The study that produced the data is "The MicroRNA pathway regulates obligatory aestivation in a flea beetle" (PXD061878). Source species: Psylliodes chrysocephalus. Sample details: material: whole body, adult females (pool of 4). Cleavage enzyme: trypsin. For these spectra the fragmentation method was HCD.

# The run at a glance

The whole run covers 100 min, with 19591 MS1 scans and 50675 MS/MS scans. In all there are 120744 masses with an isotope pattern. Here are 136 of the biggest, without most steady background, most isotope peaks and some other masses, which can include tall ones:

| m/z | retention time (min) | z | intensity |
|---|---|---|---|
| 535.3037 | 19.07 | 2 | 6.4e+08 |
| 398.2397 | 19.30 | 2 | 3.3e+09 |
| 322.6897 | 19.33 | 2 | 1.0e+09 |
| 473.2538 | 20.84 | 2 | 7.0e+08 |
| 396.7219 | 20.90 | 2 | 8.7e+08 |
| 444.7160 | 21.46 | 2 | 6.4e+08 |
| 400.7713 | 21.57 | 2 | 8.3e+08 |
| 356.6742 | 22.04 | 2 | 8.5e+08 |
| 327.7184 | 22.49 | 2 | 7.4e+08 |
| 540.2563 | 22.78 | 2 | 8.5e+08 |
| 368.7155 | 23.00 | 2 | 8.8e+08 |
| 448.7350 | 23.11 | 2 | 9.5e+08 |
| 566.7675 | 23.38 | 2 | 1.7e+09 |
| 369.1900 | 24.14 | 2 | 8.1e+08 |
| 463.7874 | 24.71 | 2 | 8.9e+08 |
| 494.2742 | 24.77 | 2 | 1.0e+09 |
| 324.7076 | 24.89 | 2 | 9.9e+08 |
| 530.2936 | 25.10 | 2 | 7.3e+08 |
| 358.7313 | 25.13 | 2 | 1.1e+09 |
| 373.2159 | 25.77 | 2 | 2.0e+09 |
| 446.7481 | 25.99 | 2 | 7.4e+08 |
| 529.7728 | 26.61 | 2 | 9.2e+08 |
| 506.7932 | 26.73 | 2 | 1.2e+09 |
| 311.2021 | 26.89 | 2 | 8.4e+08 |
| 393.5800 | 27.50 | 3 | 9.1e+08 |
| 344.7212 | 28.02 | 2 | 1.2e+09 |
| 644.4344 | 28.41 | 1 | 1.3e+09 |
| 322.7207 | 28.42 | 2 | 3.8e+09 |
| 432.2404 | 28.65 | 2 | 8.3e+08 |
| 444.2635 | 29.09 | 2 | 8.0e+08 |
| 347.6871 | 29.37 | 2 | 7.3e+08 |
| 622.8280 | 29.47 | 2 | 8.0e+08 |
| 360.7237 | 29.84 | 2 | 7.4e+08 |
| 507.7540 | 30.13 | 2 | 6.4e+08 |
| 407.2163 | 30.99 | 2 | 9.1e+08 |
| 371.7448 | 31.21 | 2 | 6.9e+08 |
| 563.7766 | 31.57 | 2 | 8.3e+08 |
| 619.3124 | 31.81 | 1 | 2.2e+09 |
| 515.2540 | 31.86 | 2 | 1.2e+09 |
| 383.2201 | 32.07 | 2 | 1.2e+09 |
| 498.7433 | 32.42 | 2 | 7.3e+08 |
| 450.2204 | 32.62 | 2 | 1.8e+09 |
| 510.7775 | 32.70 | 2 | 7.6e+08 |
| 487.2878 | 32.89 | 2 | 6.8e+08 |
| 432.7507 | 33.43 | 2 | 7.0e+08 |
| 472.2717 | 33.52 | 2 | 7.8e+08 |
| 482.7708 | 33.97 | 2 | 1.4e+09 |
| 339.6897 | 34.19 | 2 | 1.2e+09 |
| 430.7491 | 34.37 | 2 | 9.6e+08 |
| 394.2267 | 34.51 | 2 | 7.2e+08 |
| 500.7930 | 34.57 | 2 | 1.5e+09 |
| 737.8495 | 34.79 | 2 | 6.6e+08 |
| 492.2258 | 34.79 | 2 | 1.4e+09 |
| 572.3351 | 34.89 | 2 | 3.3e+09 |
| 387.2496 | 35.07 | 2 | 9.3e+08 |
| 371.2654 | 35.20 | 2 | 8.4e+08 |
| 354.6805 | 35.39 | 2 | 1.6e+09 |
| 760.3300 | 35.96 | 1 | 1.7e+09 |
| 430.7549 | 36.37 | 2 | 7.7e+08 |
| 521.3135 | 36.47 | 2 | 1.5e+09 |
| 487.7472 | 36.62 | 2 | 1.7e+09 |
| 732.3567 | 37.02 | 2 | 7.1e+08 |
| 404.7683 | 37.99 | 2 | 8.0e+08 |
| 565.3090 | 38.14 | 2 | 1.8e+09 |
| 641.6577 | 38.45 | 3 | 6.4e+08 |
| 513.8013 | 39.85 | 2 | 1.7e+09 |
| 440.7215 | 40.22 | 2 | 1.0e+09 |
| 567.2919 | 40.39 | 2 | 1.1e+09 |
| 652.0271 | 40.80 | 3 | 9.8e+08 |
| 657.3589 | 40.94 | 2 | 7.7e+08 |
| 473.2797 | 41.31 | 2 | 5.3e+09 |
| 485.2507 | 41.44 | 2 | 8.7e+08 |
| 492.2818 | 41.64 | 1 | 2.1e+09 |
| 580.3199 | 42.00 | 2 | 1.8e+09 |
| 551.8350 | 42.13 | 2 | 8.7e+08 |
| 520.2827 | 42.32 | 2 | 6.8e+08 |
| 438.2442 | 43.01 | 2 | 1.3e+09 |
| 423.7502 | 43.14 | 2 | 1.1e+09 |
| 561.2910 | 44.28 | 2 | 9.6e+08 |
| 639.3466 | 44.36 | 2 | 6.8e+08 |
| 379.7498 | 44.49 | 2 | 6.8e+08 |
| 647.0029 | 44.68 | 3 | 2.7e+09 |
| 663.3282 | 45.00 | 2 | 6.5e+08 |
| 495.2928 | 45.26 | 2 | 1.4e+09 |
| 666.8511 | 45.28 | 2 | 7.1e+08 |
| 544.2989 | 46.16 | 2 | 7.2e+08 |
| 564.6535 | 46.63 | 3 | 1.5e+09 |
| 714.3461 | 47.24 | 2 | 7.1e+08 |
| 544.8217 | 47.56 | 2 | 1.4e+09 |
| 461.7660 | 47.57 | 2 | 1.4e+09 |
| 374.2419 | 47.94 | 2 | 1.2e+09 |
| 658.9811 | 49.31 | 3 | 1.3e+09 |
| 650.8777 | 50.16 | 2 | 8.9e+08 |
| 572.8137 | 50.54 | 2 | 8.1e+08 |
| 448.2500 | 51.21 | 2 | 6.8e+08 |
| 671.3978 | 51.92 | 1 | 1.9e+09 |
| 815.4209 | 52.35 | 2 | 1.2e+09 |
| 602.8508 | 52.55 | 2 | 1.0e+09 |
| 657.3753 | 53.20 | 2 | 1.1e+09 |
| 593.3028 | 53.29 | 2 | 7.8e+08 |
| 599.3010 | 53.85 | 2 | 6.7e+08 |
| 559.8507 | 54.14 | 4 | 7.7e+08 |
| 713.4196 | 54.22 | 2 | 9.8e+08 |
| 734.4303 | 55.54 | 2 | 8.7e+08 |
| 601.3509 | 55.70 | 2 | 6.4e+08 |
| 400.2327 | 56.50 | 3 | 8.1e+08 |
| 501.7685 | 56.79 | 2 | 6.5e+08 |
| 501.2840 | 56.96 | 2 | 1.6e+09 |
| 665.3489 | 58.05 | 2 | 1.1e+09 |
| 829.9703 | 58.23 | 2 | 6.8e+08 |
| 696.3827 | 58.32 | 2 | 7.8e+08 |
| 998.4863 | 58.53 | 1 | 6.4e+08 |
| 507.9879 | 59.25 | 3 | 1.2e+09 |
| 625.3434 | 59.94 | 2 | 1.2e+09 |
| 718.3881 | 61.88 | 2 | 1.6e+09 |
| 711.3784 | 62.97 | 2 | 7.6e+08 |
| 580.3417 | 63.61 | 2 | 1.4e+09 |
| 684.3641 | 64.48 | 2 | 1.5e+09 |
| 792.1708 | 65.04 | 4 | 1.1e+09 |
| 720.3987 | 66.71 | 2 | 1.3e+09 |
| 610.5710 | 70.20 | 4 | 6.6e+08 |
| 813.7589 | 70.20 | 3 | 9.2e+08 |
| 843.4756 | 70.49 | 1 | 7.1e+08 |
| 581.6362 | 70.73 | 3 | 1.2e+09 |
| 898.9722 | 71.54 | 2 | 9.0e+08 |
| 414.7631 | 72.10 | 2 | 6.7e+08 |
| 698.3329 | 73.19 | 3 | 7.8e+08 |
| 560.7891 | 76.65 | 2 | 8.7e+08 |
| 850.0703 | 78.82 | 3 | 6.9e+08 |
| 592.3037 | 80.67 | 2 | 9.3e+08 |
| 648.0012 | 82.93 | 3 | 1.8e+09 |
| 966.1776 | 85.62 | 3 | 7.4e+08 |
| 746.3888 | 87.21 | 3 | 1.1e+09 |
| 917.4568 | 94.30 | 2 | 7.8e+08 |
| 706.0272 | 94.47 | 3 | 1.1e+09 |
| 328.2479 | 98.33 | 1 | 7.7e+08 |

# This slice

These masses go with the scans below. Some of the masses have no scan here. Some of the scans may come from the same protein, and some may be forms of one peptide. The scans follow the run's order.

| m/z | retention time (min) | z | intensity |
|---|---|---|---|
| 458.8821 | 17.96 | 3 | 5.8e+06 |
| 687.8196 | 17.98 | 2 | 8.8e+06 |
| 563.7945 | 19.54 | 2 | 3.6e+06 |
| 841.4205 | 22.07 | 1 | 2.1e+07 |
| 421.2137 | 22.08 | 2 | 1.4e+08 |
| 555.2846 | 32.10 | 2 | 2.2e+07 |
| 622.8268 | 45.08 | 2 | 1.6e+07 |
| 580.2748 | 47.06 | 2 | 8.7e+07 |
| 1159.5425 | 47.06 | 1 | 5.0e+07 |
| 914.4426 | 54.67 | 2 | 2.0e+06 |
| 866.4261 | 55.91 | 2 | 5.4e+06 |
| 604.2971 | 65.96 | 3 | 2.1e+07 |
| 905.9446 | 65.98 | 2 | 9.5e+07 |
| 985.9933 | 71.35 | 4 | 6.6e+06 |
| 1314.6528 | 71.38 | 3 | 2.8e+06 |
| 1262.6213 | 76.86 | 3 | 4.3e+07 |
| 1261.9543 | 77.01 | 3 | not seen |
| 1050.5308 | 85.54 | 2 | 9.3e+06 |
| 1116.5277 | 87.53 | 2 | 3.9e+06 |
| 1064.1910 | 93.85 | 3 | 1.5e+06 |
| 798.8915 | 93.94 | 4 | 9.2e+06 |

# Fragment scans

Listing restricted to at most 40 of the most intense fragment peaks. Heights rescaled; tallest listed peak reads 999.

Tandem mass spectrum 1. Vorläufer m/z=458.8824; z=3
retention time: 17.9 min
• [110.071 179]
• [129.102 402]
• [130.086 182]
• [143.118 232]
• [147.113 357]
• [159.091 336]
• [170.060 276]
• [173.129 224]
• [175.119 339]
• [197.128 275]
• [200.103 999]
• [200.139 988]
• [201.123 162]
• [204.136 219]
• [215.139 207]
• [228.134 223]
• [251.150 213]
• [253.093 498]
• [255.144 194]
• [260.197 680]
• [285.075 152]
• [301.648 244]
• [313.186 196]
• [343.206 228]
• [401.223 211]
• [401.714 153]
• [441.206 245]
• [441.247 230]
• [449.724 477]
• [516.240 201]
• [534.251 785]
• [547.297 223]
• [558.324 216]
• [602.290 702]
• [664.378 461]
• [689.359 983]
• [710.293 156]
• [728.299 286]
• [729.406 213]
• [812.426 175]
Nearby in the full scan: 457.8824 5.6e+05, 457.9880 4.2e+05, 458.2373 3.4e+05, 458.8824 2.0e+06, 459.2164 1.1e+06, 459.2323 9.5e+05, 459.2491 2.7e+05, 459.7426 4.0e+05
Matched peaks: 147.113 is y1 +K, 534.251 is y5, 251.150 is b2 +LH, 728.299 is b7, 129.102 is y1-H2O, 130.086 is y1-NH3, 516.240 is y5-H2O, 710.293 is b7-H2O, 110.071 is immonium H
Best match: LHDSMSGLGTNDK
Estimated probability: 0.90
From: Annexin (PSYICH_LOCUS8750, A0A9P0GAD9)

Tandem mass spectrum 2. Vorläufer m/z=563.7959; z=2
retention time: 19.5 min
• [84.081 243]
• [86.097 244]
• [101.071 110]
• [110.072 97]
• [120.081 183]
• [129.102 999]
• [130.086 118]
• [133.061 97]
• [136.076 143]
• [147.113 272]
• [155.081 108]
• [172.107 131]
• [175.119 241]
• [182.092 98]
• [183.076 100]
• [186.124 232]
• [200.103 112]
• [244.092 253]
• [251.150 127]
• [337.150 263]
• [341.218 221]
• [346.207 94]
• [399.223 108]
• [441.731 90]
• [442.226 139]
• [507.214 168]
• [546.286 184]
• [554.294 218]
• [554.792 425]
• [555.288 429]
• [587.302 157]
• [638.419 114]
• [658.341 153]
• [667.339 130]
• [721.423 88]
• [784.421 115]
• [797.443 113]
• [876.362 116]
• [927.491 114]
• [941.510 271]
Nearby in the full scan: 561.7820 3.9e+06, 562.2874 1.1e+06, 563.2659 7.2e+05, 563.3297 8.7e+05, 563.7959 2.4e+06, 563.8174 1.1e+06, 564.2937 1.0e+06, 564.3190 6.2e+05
Matched peaks: 147.113 is y1 +K, 667.339 is y5, 927.491 is y7 +FL, 200.103 is b2 +QA, 129.102 is y1-H2O, 130.086 is y1-NH3, 182.092 is b2-H2O, 183.076 is b2-NH3, 101.071 is a1, 172.107 is a2, 554.792 is p-H2O++, 555.288 is p-NH3++, 84.081 is immonium K-NH3, 86.097 is immonium L/I, 120.081 is immonium F, 136.076 is immonium Y
Best match: QAFLDKYNK
Estimated probability: 0.90
From: Annexin (PSYICH_LOCUS8750, A0A9P0GAD9)

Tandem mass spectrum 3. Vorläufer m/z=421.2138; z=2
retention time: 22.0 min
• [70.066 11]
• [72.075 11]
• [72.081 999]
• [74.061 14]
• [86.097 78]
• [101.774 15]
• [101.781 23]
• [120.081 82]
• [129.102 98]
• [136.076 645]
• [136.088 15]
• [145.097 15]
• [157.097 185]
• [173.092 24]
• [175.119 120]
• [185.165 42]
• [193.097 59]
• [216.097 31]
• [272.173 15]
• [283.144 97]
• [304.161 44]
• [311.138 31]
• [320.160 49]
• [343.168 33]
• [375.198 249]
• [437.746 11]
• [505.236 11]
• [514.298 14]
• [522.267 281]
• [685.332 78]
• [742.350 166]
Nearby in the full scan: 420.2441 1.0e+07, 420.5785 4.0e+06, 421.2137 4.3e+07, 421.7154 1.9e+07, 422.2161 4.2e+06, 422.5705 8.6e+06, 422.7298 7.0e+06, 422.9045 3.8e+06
Matched peaks: 175.119 is y1 +R, 304.161 is y2 +E, 375.198 is y3 +A, 522.267 is y4 +F, 685.332 is y5 +Y, 343.168 is y5++, 742.350 is y6 +G, 157.097 is b2 +VG, 320.160 is b3 +Y, 505.236 is y4-NH3, 129.102 is a2, 283.144 is internal YF-CO, 311.138 is internal YF, 72.081 is immonium V, 120.081 is immonium F, 136.076 is immonium Y
Best match: VGYFAER
Estimated probability: 0.99
From: Annexin (PSYICH_LOCUS8750, A0A9P0GAD9)

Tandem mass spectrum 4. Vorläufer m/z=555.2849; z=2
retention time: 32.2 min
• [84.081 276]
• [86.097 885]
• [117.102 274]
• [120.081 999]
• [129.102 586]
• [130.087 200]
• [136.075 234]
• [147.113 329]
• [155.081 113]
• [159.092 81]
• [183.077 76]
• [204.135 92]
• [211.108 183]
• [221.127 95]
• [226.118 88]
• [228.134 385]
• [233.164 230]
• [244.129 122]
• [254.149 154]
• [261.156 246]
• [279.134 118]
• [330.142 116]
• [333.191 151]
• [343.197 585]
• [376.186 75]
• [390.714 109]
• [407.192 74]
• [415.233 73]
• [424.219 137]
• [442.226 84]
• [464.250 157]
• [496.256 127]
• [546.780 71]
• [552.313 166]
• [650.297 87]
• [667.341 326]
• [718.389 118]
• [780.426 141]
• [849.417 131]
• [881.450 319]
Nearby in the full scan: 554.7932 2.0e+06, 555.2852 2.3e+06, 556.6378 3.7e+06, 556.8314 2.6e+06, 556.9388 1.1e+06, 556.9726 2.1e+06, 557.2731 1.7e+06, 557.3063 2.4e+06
Compared with scan 2, the neutral mass is about 17.02 Da lighter. Shared peaks include that scan's y1 and y5. Moved by the same mass: scan 2's b2 to 183.077.
Matched peaks: 147.113 is y1 +K, 261.156 is y2 +N, 424.219 is y3 +Y, 552.313 is y4 +K, 667.341 is y5 +D, 780.426 is y6 +L, 390.714 is y6++, 464.250 is y7++ +F, 183.077 is b2 +(-17.03)-QA, 330.142 is b3 +F, 849.417 is b7, 129.102 is y1-H2O, 130.087 is y1-NH3, 244.129 is y2-NH3, 407.192 is y3-NH3, 155.081 is a2, 376.186 is internal FLD, 84.081 is immonium K-NH3, 86.097 is immonium L/I, 120.081 is immonium F, 136.075 is immonium Y
Best match: (-17.03)-QAFLDKYNK
Estimated probability: 0.99
From: Annexin (PSYICH_LOCUS8750, A0A9P0GAD9)

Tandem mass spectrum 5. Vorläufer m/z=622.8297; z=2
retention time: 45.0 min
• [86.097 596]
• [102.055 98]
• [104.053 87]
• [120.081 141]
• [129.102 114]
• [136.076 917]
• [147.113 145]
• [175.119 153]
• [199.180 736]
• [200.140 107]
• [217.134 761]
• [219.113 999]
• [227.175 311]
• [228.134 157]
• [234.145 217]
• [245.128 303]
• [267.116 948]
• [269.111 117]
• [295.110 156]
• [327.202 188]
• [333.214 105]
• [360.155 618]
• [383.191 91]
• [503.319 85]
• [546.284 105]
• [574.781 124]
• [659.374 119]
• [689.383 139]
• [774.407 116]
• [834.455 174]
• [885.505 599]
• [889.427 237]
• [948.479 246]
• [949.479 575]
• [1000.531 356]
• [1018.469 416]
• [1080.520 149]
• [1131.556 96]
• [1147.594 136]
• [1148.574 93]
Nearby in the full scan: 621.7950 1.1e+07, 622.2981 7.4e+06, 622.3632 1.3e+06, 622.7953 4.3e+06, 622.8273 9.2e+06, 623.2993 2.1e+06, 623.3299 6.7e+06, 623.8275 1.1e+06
Matched peaks: 147.113 is y1 +K, 503.319 is y5, 689.383 is y7 +AD, 885.505 is y9 +PV, 1000.531 is y10 +D, 1147.594 is y11 +F, 245.128 is b2 +PF, 360.155 is b3 +D, 129.102 is y1-H2O, 217.134 is a2, 383.191 is internal DPVA, 86.097 is immonium L/I, 120.081 is immonium F
Best match: PFDPVADAATLK
Estimated probability: 0.99
From: Annexin (PSYICH_LOCUS8750, A0A9P0GAD9)

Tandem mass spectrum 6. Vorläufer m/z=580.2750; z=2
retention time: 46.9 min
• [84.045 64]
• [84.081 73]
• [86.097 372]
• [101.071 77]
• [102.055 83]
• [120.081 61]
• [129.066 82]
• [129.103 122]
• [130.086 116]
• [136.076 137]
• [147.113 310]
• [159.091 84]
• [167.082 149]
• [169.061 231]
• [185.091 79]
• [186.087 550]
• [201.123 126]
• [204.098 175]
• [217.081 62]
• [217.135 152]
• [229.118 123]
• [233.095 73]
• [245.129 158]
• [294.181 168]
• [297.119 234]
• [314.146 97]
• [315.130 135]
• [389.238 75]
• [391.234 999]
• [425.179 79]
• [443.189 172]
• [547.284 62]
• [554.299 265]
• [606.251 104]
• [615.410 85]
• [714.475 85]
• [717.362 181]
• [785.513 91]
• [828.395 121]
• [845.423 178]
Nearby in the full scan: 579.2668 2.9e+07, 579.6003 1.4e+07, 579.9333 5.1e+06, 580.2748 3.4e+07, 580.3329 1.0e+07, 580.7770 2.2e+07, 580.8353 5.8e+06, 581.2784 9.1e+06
Matched peaks: 147.113 is y1 +K, 294.181 is y2 +F, 391.234 is y3 +P, 554.299 is y4 +Y, 717.362 is y5 +Y, 845.423 is y6 +Q, 315.130 is b3 +(+42.01)-SGQ, 443.189 is b4 +Q, 606.251 is b5 +Y, 129.103 is y1-H2O, 130.086 is y1-NH3, 828.395 is y6-NH3, 169.061 is b2-H2O, 297.119 is b3-H2O, 425.179 is b4-H2O, 102.055 is a1, 186.087 is internal GQ, 217.135 is internal PF-CO, 245.129 is internal PF, 314.146 is internal GQQ, 84.045 is immonium Q-NH3, 84.081 is immonium K-NH3, 101.071 is immonium Q, 120.081 is immonium F, 136.076 is immonium Y
Best match: (+42.01)-SGQQYYPFK
Estimated probability: 0.99
From: Annexin (PSYICH_LOCUS8750, A0A9P0GAD9)

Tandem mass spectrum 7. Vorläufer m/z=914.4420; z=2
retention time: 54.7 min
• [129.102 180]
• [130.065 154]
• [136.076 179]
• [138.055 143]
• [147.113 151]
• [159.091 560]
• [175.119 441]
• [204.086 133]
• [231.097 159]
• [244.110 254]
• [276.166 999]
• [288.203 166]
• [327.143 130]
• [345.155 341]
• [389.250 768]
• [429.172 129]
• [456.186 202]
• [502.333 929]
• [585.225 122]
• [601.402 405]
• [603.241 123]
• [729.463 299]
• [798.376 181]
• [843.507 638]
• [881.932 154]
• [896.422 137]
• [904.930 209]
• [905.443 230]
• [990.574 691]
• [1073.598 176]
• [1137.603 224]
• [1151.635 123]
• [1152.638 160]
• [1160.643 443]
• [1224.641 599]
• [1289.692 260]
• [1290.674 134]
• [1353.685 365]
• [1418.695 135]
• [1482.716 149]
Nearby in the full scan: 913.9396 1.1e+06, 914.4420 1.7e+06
Matched peaks: 175.119 is y1 +R, 276.166 is y2 +T, 389.250 is y3 +I, 502.333 is y4 +L, 601.402 is y5 +V, 729.463 is y6 +Q, 843.507 is y7 +N, 990.574 is y8 +F, 1137.603 is y9 +M(+15.99), 1224.641 is y10 +S, 1353.685 is y11 +E, 1482.716 is y12 +E, 244.110 is b2 +WG, 345.155 is b3 +T, 603.241 is b5 +EE, 1160.643 is y10-CH4SO, 1289.692 is y11-CH4SO, 327.143 is b3-H2O, 456.186 is b4-H2O, 585.225 is b5-H2O, 904.930 is p-H2O++, 231.097 is internal TE, 159.091 is immonium W
Best match: WGTEESM(+15.99)FNQVLITR selected as M+1
Estimated probability: 0.98
From: Annexin (PSYICH_LOCUS8750, A0A9P0GAD9)

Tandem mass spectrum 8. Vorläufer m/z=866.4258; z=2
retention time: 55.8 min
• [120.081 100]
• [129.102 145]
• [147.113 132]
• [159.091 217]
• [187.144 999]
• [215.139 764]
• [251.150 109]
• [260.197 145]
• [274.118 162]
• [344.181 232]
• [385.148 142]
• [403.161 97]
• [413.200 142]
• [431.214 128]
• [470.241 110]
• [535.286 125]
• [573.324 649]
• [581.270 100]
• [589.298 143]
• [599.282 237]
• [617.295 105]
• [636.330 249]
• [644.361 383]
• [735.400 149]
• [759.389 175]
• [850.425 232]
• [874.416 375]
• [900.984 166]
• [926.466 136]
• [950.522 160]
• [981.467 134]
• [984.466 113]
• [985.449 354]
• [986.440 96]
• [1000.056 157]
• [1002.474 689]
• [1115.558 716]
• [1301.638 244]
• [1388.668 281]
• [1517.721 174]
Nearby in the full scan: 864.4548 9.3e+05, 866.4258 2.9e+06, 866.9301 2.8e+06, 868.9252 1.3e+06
Matched peaks: 147.113 is y1 +K, 260.197 is y2 +I, 573.324 is y5 +PSE, 644.361 is y6 +A, 759.389 is y7 +D, 874.416 is y8 +D, 1002.474 is y9 +Q, 1115.558 is y10 +I, 1301.638 is y11 +W, 1388.668 is y12 +S, 1517.721 is y13 +E, 215.139 is b2 +TL, 344.181 is b3 +E, 431.214 is b4 +S, 617.295 is b5 +W, 129.102 is y1-H2O, 984.466 is y9-H2O, 985.449 is y9-NH3, 413.200 is b4-H2O, 599.282 is b5-H2O, 187.144 is a2, 589.298 is a5, 274.118 is internal SW, 385.148 is internal ESW-H2O, 403.161 is internal ESW, 159.091 is immonium W
Best match: TLESWIQDDAPSEIK
Estimated probability: 0.99
From: Annexin (PSYICH_LOCUS8750, A0A9P0GAD9)

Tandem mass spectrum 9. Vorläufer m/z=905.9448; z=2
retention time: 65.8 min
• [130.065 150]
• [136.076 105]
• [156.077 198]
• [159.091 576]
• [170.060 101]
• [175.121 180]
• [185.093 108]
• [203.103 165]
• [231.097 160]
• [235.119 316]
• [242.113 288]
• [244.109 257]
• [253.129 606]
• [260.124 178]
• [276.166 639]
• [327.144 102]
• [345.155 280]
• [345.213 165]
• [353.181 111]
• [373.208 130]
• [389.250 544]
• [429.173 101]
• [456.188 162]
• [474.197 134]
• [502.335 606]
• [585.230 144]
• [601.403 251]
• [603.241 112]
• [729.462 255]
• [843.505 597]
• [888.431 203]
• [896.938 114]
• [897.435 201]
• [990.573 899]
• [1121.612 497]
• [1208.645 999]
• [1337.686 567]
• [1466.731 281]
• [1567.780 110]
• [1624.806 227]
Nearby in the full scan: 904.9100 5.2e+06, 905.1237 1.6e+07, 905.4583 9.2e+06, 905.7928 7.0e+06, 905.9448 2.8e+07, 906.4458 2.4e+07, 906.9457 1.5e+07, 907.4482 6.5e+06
Matched peaks: 175.121 is y1 +R, 276.166 is y2 +T, 389.250 is y3 +I, 502.335 is y4 +L, 601.403 is y5 +V, 729.462 is y6 +Q, 843.505 is y7 +N, 990.573 is y8 +F, 1121.612 is y9 +M, 1208.645 is y10 +S, 1337.686 is y11 +E, 1466.731 is y12 +E, 1567.780 is y13 +T, 1624.806 is y14 +G, 244.109 is b2 +WG, 345.155 is b3 +T, 474.197 is b4 +E, 603.241 is b5 +E, 327.144 is b3-H2O, 456.188 is b4-H2O, 585.230 is b5-H2O, 896.938 is p-H2O++, 897.435 is p-NH3++, 203.103 is internal TE-CO, 231.097 is internal TE, 159.091 is immonium W
Best match: WGTEESMFNQVLITR
Estimated probability: 0.99
From: Annexin (PSYICH_LOCUS8750, A0A9P0GAD9)

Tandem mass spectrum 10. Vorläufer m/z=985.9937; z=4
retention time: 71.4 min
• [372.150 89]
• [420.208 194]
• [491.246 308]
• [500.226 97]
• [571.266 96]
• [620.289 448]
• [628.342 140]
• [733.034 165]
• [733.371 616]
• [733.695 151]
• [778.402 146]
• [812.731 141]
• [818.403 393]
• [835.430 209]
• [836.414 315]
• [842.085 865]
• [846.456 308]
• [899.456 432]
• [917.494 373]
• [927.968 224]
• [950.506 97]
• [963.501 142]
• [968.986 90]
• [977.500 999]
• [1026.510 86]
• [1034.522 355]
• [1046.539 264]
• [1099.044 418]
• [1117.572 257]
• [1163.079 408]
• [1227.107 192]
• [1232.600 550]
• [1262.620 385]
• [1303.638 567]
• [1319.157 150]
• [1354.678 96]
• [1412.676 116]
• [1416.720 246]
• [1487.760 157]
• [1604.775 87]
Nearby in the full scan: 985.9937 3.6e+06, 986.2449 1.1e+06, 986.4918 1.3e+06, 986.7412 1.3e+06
Matched peaks: 420.208 is y4, 491.246 is y5 +A, 620.289 is y6 +E, 733.371 is y7 +I, 846.456 is y8 +L, 917.494 is y9 +A, 1046.539 is y10 +E, 1117.572 is y11 +A, 1232.600 is y12 +D, 1303.638 is y13 +A, 1416.720 is y14 +L, 1487.760 is y15 +A, 778.402 is b13++, 835.430 is b14++ +N, 899.456 is b15++ +Q, 927.968 is b16++ +G, 977.500 is b17++ +V, 1034.522 is b18++ +N, 1099.044 is b19++ +E, 733.034 is b19+++, 1163.079 is b20++ +Q, 1227.107 is b21++ +Q, 818.403 is b21+++, 1262.620 is b22++ +A, 842.085 is b22+++, 1319.157 is b23++ +L, 1354.678 is b24++ +A, 968.986 is b17-NH3++, 372.150 is internal ENQ
Best match: RLC(+57.02)ISLVQANRDENQGVNEQQALADAEALIEAGESK selected as M+1
Estimated probability: 0.98
From: Annexin (PSYICH_LOCUS8750, A0A9P0GAD9)

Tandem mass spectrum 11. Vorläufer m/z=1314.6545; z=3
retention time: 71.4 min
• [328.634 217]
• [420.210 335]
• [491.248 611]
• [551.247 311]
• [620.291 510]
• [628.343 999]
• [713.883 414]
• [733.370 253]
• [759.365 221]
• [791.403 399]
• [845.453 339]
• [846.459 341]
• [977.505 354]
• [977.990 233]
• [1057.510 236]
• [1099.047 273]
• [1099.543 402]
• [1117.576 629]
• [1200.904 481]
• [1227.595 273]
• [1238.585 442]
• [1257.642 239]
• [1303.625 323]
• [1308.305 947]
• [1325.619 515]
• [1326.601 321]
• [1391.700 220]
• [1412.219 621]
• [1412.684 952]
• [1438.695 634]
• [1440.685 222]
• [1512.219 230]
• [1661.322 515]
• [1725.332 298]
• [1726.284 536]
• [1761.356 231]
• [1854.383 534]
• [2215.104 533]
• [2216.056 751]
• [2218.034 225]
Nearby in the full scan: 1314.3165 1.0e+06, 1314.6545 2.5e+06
Matched peaks: 420.210 is y4, 491.248 is y5 +A, 620.291 is y6 +E, 733.370 is y7 +I, 846.459 is y8 +L, 1117.576 is y11 +AEA, 1303.625 is y13 +AD, 713.883 is b12++, 977.990 is b17++, 1099.543 is b19++ +NE, 1227.595 is b21++ +QQ, 1412.684 is b25++, 1661.322 is b30++, 1761.356 is b32++ +EA, 1854.383 is b34++ +GE, 1308.305 is p-H2O+++
Best match: RLC(+57.02)ISLVQANRDEN(+0.98)QGVNEQQALADAEALIEAGESK selected as M+1
Estimated probability: 0.30
Competing matches: RLC(+57.02)ISLVQANRDENQGVN(+0.98)EQQALADAEALIEAGESK selected as M+1 (prob. 0.25); RLC(+57.02)ISLVQANRDENQGVNEQQ(+0.98)ALADAEALIEAGESK selected as M+1 (prob. 0.10); RLC(+57.02)ISLVQANRDENQGVNEQ(+0.98)QALADAEALIEAGESK selected as M+1 (prob. 0.10)
From: Annexin (PSYICH_LOCUS8750, A0A9P0GAD9), if the peptide is right

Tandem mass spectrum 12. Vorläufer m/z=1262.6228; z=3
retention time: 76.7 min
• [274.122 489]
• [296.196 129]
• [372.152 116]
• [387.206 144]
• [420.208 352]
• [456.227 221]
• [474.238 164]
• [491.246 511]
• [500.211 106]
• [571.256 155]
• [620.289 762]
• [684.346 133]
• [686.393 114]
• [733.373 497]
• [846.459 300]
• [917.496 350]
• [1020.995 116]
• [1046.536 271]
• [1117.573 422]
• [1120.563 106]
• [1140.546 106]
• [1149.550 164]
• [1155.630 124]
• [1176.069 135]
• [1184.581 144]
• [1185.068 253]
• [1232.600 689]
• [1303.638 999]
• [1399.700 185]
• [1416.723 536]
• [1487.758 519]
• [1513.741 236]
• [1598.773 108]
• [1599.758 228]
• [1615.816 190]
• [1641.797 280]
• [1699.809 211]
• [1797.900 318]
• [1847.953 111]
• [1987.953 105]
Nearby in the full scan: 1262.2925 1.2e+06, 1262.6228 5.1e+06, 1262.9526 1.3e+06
Matched peaks: 420.208 is y4, 491.246 is y5 +A, 620.289 is y6 +E, 733.373 is y7 +I, 846.459 is y8 +L, 917.496 is y9 +A, 1046.536 is y10 +E, 1117.573 is y11 +A, 1232.600 is y12 +D, 1303.638 is y13 +A, 1416.723 is y14 +L, 1487.758 is y15 +A, 1615.816 is y16 +Q, 1987.953 is y19 +N(+0.98)EQ, 1599.758 is y30++, 1699.809 is y32++ +SL, 274.122 is b2 +LC(+57.02), 387.206 is b3 +I, 474.238 is b4 +S, 686.393 is b6 +LV, 1155.630 is b10, 1399.700 is b12 +DE, 1513.741 is b13 +N, 1641.797 is b14 +Q, 1797.900 is b16 +GV, 1149.550 is b20++, 1185.068 is b21++ +A, 456.227 is b4-H2O, 1140.546 is b20-H2O++, 372.152 is internal ENQ
Best match: LC(+57.02)ISLVQANRDENQGVN(+0.98)EQQALADAEALIEAGESK selected as M+1
Estimated probability: 0.50
Competing matches: LC(+57.02)ISLVQANRDENQGVNEQ(+0.98)QALADAEALIEAGESK selected as M+1 (prob. 0.30); LC(+57.02)ISLVQANRDENQGVNEQQALADAEALIEAGESK selected as M+2 (prob. 0.05)
From: Annexin (PSYICH_LOCUS8750, A0A9P0GAD9)

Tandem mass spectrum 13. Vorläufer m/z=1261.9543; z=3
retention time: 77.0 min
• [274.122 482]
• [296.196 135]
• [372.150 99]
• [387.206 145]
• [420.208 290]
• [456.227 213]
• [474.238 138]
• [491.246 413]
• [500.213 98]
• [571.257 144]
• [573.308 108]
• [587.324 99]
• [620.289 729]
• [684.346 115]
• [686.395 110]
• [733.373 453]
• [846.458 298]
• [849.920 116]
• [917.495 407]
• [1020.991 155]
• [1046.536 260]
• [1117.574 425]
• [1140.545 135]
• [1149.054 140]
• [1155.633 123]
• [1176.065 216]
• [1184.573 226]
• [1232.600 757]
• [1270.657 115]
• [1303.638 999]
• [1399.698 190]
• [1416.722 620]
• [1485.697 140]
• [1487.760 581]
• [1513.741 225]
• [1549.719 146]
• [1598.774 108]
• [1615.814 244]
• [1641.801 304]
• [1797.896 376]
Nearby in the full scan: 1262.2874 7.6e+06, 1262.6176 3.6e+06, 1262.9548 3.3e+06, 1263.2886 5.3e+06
Matched peaks: 420.208 is y4, 491.246 is y5 +A, 620.289 is y6 +E, 733.373 is y7 +I, 846.458 is y8 +L, 917.495 is y9 +A, 1046.536 is y10 +E, 1117.574 is y11 +A, 1232.600 is y12 +D, 1303.638 is y13 +A, 1416.722 is y14 +L, 1487.760 is y15 +A, 1615.814 is y16 +Q, 1485.697 is y28++, 274.122 is b2 +LC(+57.02), 387.206 is b3 +I, 474.238 is b4 +S, 587.324 is b5 +L, 686.395 is b6 +V, 1155.633 is b10, 1270.657 is b11 +D, 1399.698 is b12 +E, 1513.741 is b13 +N, 1641.801 is b14 +Q, 849.920 is b15++ +G, 1797.896 is b16 +V, 1020.991 is b18++ +NE, 1149.054 is b20++ +QQ, 1184.573 is b21++ +A, 456.227 is b4-H2O, 1140.545 is b20-NH3++, 1176.065 is b21-NH3++, 372.150 is internal ENQ, 500.213 is internal NEQQ
Best match: LC(+57.02)ISLVQANRDENQGVNEQQALADAEALIEAGESK
Estimated probability: 0.99
From: Annexin (PSYICH_LOCUS8750, A0A9P0GAD9)

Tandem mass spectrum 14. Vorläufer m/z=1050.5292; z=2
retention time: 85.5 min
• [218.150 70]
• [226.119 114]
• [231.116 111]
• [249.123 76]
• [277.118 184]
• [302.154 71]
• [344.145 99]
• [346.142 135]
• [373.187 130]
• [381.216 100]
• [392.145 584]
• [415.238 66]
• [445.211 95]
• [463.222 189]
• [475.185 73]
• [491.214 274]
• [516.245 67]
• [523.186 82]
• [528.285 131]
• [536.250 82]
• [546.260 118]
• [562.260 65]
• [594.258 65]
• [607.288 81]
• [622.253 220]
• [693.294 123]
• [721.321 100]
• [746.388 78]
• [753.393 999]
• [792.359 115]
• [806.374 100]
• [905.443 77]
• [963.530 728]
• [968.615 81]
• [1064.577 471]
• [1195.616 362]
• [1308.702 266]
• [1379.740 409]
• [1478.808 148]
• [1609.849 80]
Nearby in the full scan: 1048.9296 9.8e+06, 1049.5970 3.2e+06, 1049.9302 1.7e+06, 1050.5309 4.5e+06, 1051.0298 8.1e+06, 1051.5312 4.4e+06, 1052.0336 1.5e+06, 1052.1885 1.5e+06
Matched peaks: 218.150 is y2 +AK, 381.216 is y3 +Y, 528.285 is y4 +F, 753.393 is y6 +PQ, 963.530 is y8 +PL, 1064.577 is y9 +T, 1195.616 is y10 +M, 1308.702 is y11 +L, 1379.740 is y12 +A, 1478.808 is y13 +V, 1609.849 is y14 +M, 277.118 is b2 +FE, 392.145 is b3 +D, 491.214 is b4 +V, 622.253 is b5 +M, 721.321 is b6 +V, 792.359 is b7 +A, 905.443 is b8 +L, 249.123 is a2, 463.222 is a4, 594.258 is a5, 226.119 is internal PQ, 231.116 is internal VM, 302.154 is internal MVA, 344.145 is internal EDV, 346.142 is internal DVM, 373.187 is internal PQF, 415.238 is internal MVAL, 445.211 is internal DVMV, 475.185 is internal EDVM, 536.250 is internal PQFY, 607.288 is internal PQFYA, 746.388 is internal PLPQFY
Best match: FEDVMVALMTPLPQFYAK
Estimated probability: 0.99
From: Annexin (PSYICH_LOCUS8750, A0A9P0GAD9)

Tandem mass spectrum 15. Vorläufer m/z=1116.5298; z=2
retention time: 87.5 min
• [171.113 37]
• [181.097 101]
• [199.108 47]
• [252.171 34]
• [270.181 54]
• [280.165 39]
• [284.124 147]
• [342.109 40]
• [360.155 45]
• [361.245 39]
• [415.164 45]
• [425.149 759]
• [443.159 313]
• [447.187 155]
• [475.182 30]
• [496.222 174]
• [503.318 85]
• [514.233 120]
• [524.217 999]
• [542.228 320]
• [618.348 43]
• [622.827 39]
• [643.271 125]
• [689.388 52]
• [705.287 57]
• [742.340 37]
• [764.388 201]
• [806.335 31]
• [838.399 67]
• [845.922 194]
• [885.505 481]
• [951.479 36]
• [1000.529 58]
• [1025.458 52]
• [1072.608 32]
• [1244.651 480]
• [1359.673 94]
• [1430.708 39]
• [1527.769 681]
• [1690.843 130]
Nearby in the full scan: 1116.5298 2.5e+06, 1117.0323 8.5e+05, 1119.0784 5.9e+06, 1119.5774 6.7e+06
Against scan 5, this peptide measures about 987.40 Da heavier. The peaks in common include scan 5's y5, y7, y9 and y10.
Matched peaks: 361.245 is y3 +TLK, 503.318 is y5 +AA, 618.348 is y6 +D, 689.388 is y7 +A, 885.505 is y9 +PV, 1000.529 is y10 +D, 1244.651 is y12 +PF, 622.827 is y12++, 1359.673 is y13 +D, 1430.708 is y14 +A, 1527.769 is y15 +P, 764.388 is y15++, 1690.843 is y16 +Y, 845.922 is y16++, 342.109 is b3 +C(+39.99)TP, 443.159 is b4 +T, 542.228 is b5 +V, 705.287 is b6 +Y, 425.149 is b4-H2O, 524.217 is b5-H2O, 415.164 is a4, 514.233 is a5, 171.113 is internal VA, 181.097 is internal TP-H2O, 199.108 is internal TP, 284.124 is internal PAD, 360.155 is internal DPF, 447.187 is internal YPAD, 475.182 is internal DPFD, 643.271 is internal PADPFD
Best match: C(+39.99)TPTVYPADPFDPVADAATLK
Estimated probability: 0.70
From: Annexin (PSYICH_LOCUS8750, A0A9P0GAD9), if the peptide is right

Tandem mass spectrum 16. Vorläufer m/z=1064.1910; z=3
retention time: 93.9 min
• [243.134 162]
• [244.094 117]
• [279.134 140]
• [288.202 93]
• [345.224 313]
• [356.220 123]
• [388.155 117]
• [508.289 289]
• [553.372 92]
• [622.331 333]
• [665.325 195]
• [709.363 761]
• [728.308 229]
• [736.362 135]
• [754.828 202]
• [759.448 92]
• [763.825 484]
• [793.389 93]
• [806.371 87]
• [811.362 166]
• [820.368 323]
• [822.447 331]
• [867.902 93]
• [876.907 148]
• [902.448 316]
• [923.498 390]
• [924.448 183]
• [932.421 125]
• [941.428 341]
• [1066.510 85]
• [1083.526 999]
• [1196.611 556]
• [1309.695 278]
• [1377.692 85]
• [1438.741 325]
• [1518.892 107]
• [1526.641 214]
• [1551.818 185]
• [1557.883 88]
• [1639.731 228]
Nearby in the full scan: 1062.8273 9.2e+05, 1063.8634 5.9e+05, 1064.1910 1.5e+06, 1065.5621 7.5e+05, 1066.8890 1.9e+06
Matched peaks: 288.202 is y2 +IR, 345.224 is y3 +G, 508.289 is y4 +Y, 622.331 is y5 +N, 709.363 is y6 +S, 822.447 is y7 +L, 923.498 is y8 +T, 1083.526 is y9 +C(+57.02), 1196.611 is y10 +L, 1309.695 is y11 +I, 1438.741 is y12 +E, 1551.818 is y13 +I, 243.134 is b2 +EL, 665.325 is b6, 736.362 is b7 +A, 793.389 is b8 +G, 728.308 is b14++, 1526.641 is b15 +A, 763.825 is b15++, 1639.731 is b16 +I, 820.368 is b16++, 876.907 is b17++ +I, 941.428 is b18++ +E, 1066.510 is y9-NH3, 754.828 is b15-H2O++, 811.362 is b16-H2O++, 867.902 is b17-H2O++, 932.421 is b18-H2O++, 356.220 is internal IIE
Best match: ELHDAVAGMGTDEEAIIEILC(+57.02)TLSNYGIR
Estimated probability: 0.90
From: Annexin (PSYICH_LOCUS8750, A0A9P0GAD9)

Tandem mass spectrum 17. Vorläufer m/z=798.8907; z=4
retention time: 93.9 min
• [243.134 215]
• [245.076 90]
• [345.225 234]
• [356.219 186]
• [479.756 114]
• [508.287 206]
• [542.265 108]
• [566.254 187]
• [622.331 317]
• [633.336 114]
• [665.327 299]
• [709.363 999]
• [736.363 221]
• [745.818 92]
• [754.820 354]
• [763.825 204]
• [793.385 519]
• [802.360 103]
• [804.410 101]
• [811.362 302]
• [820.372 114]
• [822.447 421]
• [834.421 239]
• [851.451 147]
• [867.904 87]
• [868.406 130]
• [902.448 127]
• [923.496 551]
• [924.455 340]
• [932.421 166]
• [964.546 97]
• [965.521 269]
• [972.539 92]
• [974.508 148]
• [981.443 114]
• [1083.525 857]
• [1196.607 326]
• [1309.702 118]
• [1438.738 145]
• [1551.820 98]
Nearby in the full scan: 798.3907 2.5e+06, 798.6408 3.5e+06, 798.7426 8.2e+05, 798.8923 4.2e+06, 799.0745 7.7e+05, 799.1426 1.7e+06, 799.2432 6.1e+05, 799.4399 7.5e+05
Matched peaks: 345.225 is y3 +GIR, 508.287 is y4 +Y, 622.331 is y5 +N, 709.363 is y6 +S, 822.447 is y7 +L, 923.496 is y8 +T, 1083.525 is y9 +C(+57.02), 542.265 is y9++, 1196.607 is y10 +L, 1309.702 is y11 +I, 1438.738 is y12 +E, 1551.820 is y13 +I, 243.134 is b2 +EL, 566.254 is b5 +HDA, 665.327 is b6 +V, 736.363 is b7 +A, 793.385 is b8 +G, 981.443 is b10 +MG, 763.825 is b15++, 820.372 is b16++ +I, 754.820 is b15-H2O++, 811.362 is b16-H2O++, 867.904 is b17-H2O++, 932.421 is b18-H2O++, 245.076 is internal DE, 356.219 is internal IIE, 868.406 is b17-H2O++ 13C
Best match: ELHDAVAGMGTDEEAIIEILC(+57.02)TLSNYGIR selected as M+2
Estimated probability: 0.99
From: Annexin (PSYICH_LOCUS8750, A0A9P0GAD9)

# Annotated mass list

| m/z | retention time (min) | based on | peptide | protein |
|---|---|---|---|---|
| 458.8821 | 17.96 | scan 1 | LHDSMSGLGTNDK | Annexin (A0A9P0GAD9) |
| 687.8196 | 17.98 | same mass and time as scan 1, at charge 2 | LHDSMSGLGTNDK | Annexin (A0A9P0GAD9) |
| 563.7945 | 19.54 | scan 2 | QAFLDKYNK | Annexin (A0A9P0GAD9) |
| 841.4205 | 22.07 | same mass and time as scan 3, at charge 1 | VGYFAER | Annexin (A0A9P0GAD9) |
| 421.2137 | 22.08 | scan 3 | VGYFAER | Annexin (A0A9P0GAD9) |
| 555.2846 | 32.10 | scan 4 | (-17.03)-QAFLDKYNK | Annexin (A0A9P0GAD9) |
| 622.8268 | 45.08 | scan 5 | PFDPVADAATLK | Annexin (A0A9P0GAD9) |
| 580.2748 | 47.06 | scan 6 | (+42.01)-SGQQYYPFK | Annexin (A0A9P0GAD9) |
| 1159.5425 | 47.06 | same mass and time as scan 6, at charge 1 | (+42.01)-SGQQYYPFK | Annexin (A0A9P0GAD9) |
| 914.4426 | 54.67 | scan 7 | WGTEESM(+15.99)FNQVLITR selected as M+1 | Annexin (A0A9P0GAD9) |
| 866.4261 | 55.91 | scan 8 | TLESWIQDDAPSEIK | Annexin (A0A9P0GAD9) |
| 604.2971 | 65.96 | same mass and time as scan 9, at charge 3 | WGTEESMFNQVLITR | Annexin (A0A9P0GAD9) |
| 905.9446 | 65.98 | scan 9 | WGTEESMFNQVLITR | Annexin (A0A9P0GAD9) |
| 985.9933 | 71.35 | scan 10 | RLC(+57.02)ISLVQANRDENQGVNEQQALADAEALIEAGESK selected as M+1 | Annexin (A0A9P0GAD9) |
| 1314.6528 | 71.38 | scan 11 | RLC(+57.02)ISLVQANRDEN(+0.98)QGVNEQQALADAEALIEAGESK selected as M+1 (only a guess) | Annexin (A0A9P0GAD9), if the peptide is right |
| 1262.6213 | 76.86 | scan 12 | LC(+57.02)ISLVQANRDENQGVN(+0.98)EQQALADAEALIEAGESK selected as M+1 (uncertain) | Annexin (A0A9P0GAD9) |
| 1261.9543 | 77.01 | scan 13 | LC(+57.02)ISLVQANRDENQGVNEQQALADAEALIEAGESK | Annexin (A0A9P0GAD9) |
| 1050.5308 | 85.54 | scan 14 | FEDVMVALMTPLPQFYAK | Annexin (A0A9P0GAD9) |
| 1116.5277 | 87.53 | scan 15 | C(+39.99)TPTVYPADPFDPVADAATLK (uncertain) | Annexin (A0A9P0GAD9), if the peptide is right |
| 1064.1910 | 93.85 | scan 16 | ELHDAVAGMGTDEEAIIEILC(+57.02)TLSNYGIR | Annexin (A0A9P0GAD9) |
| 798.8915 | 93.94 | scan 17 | ELHDAVAGMGTDEEAIIEILC(+57.02)TLSNYGIR selected as M+2 | Annexin (A0A9P0GAD9) |

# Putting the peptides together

- Scans 1, 2, 3, 4, 5, 6, 7, 8, 9, 10, 12, 13, 14, 16 and 17: 11 peptides of Annexin (PSYICH_LOCUS8750, A0A9P0GAD9). These scans cover residues 2-10, 20-31, 83-129, 157-207, 254-273 and 292-315 of its 325 residues. Scans 11 and 15 may belong here too.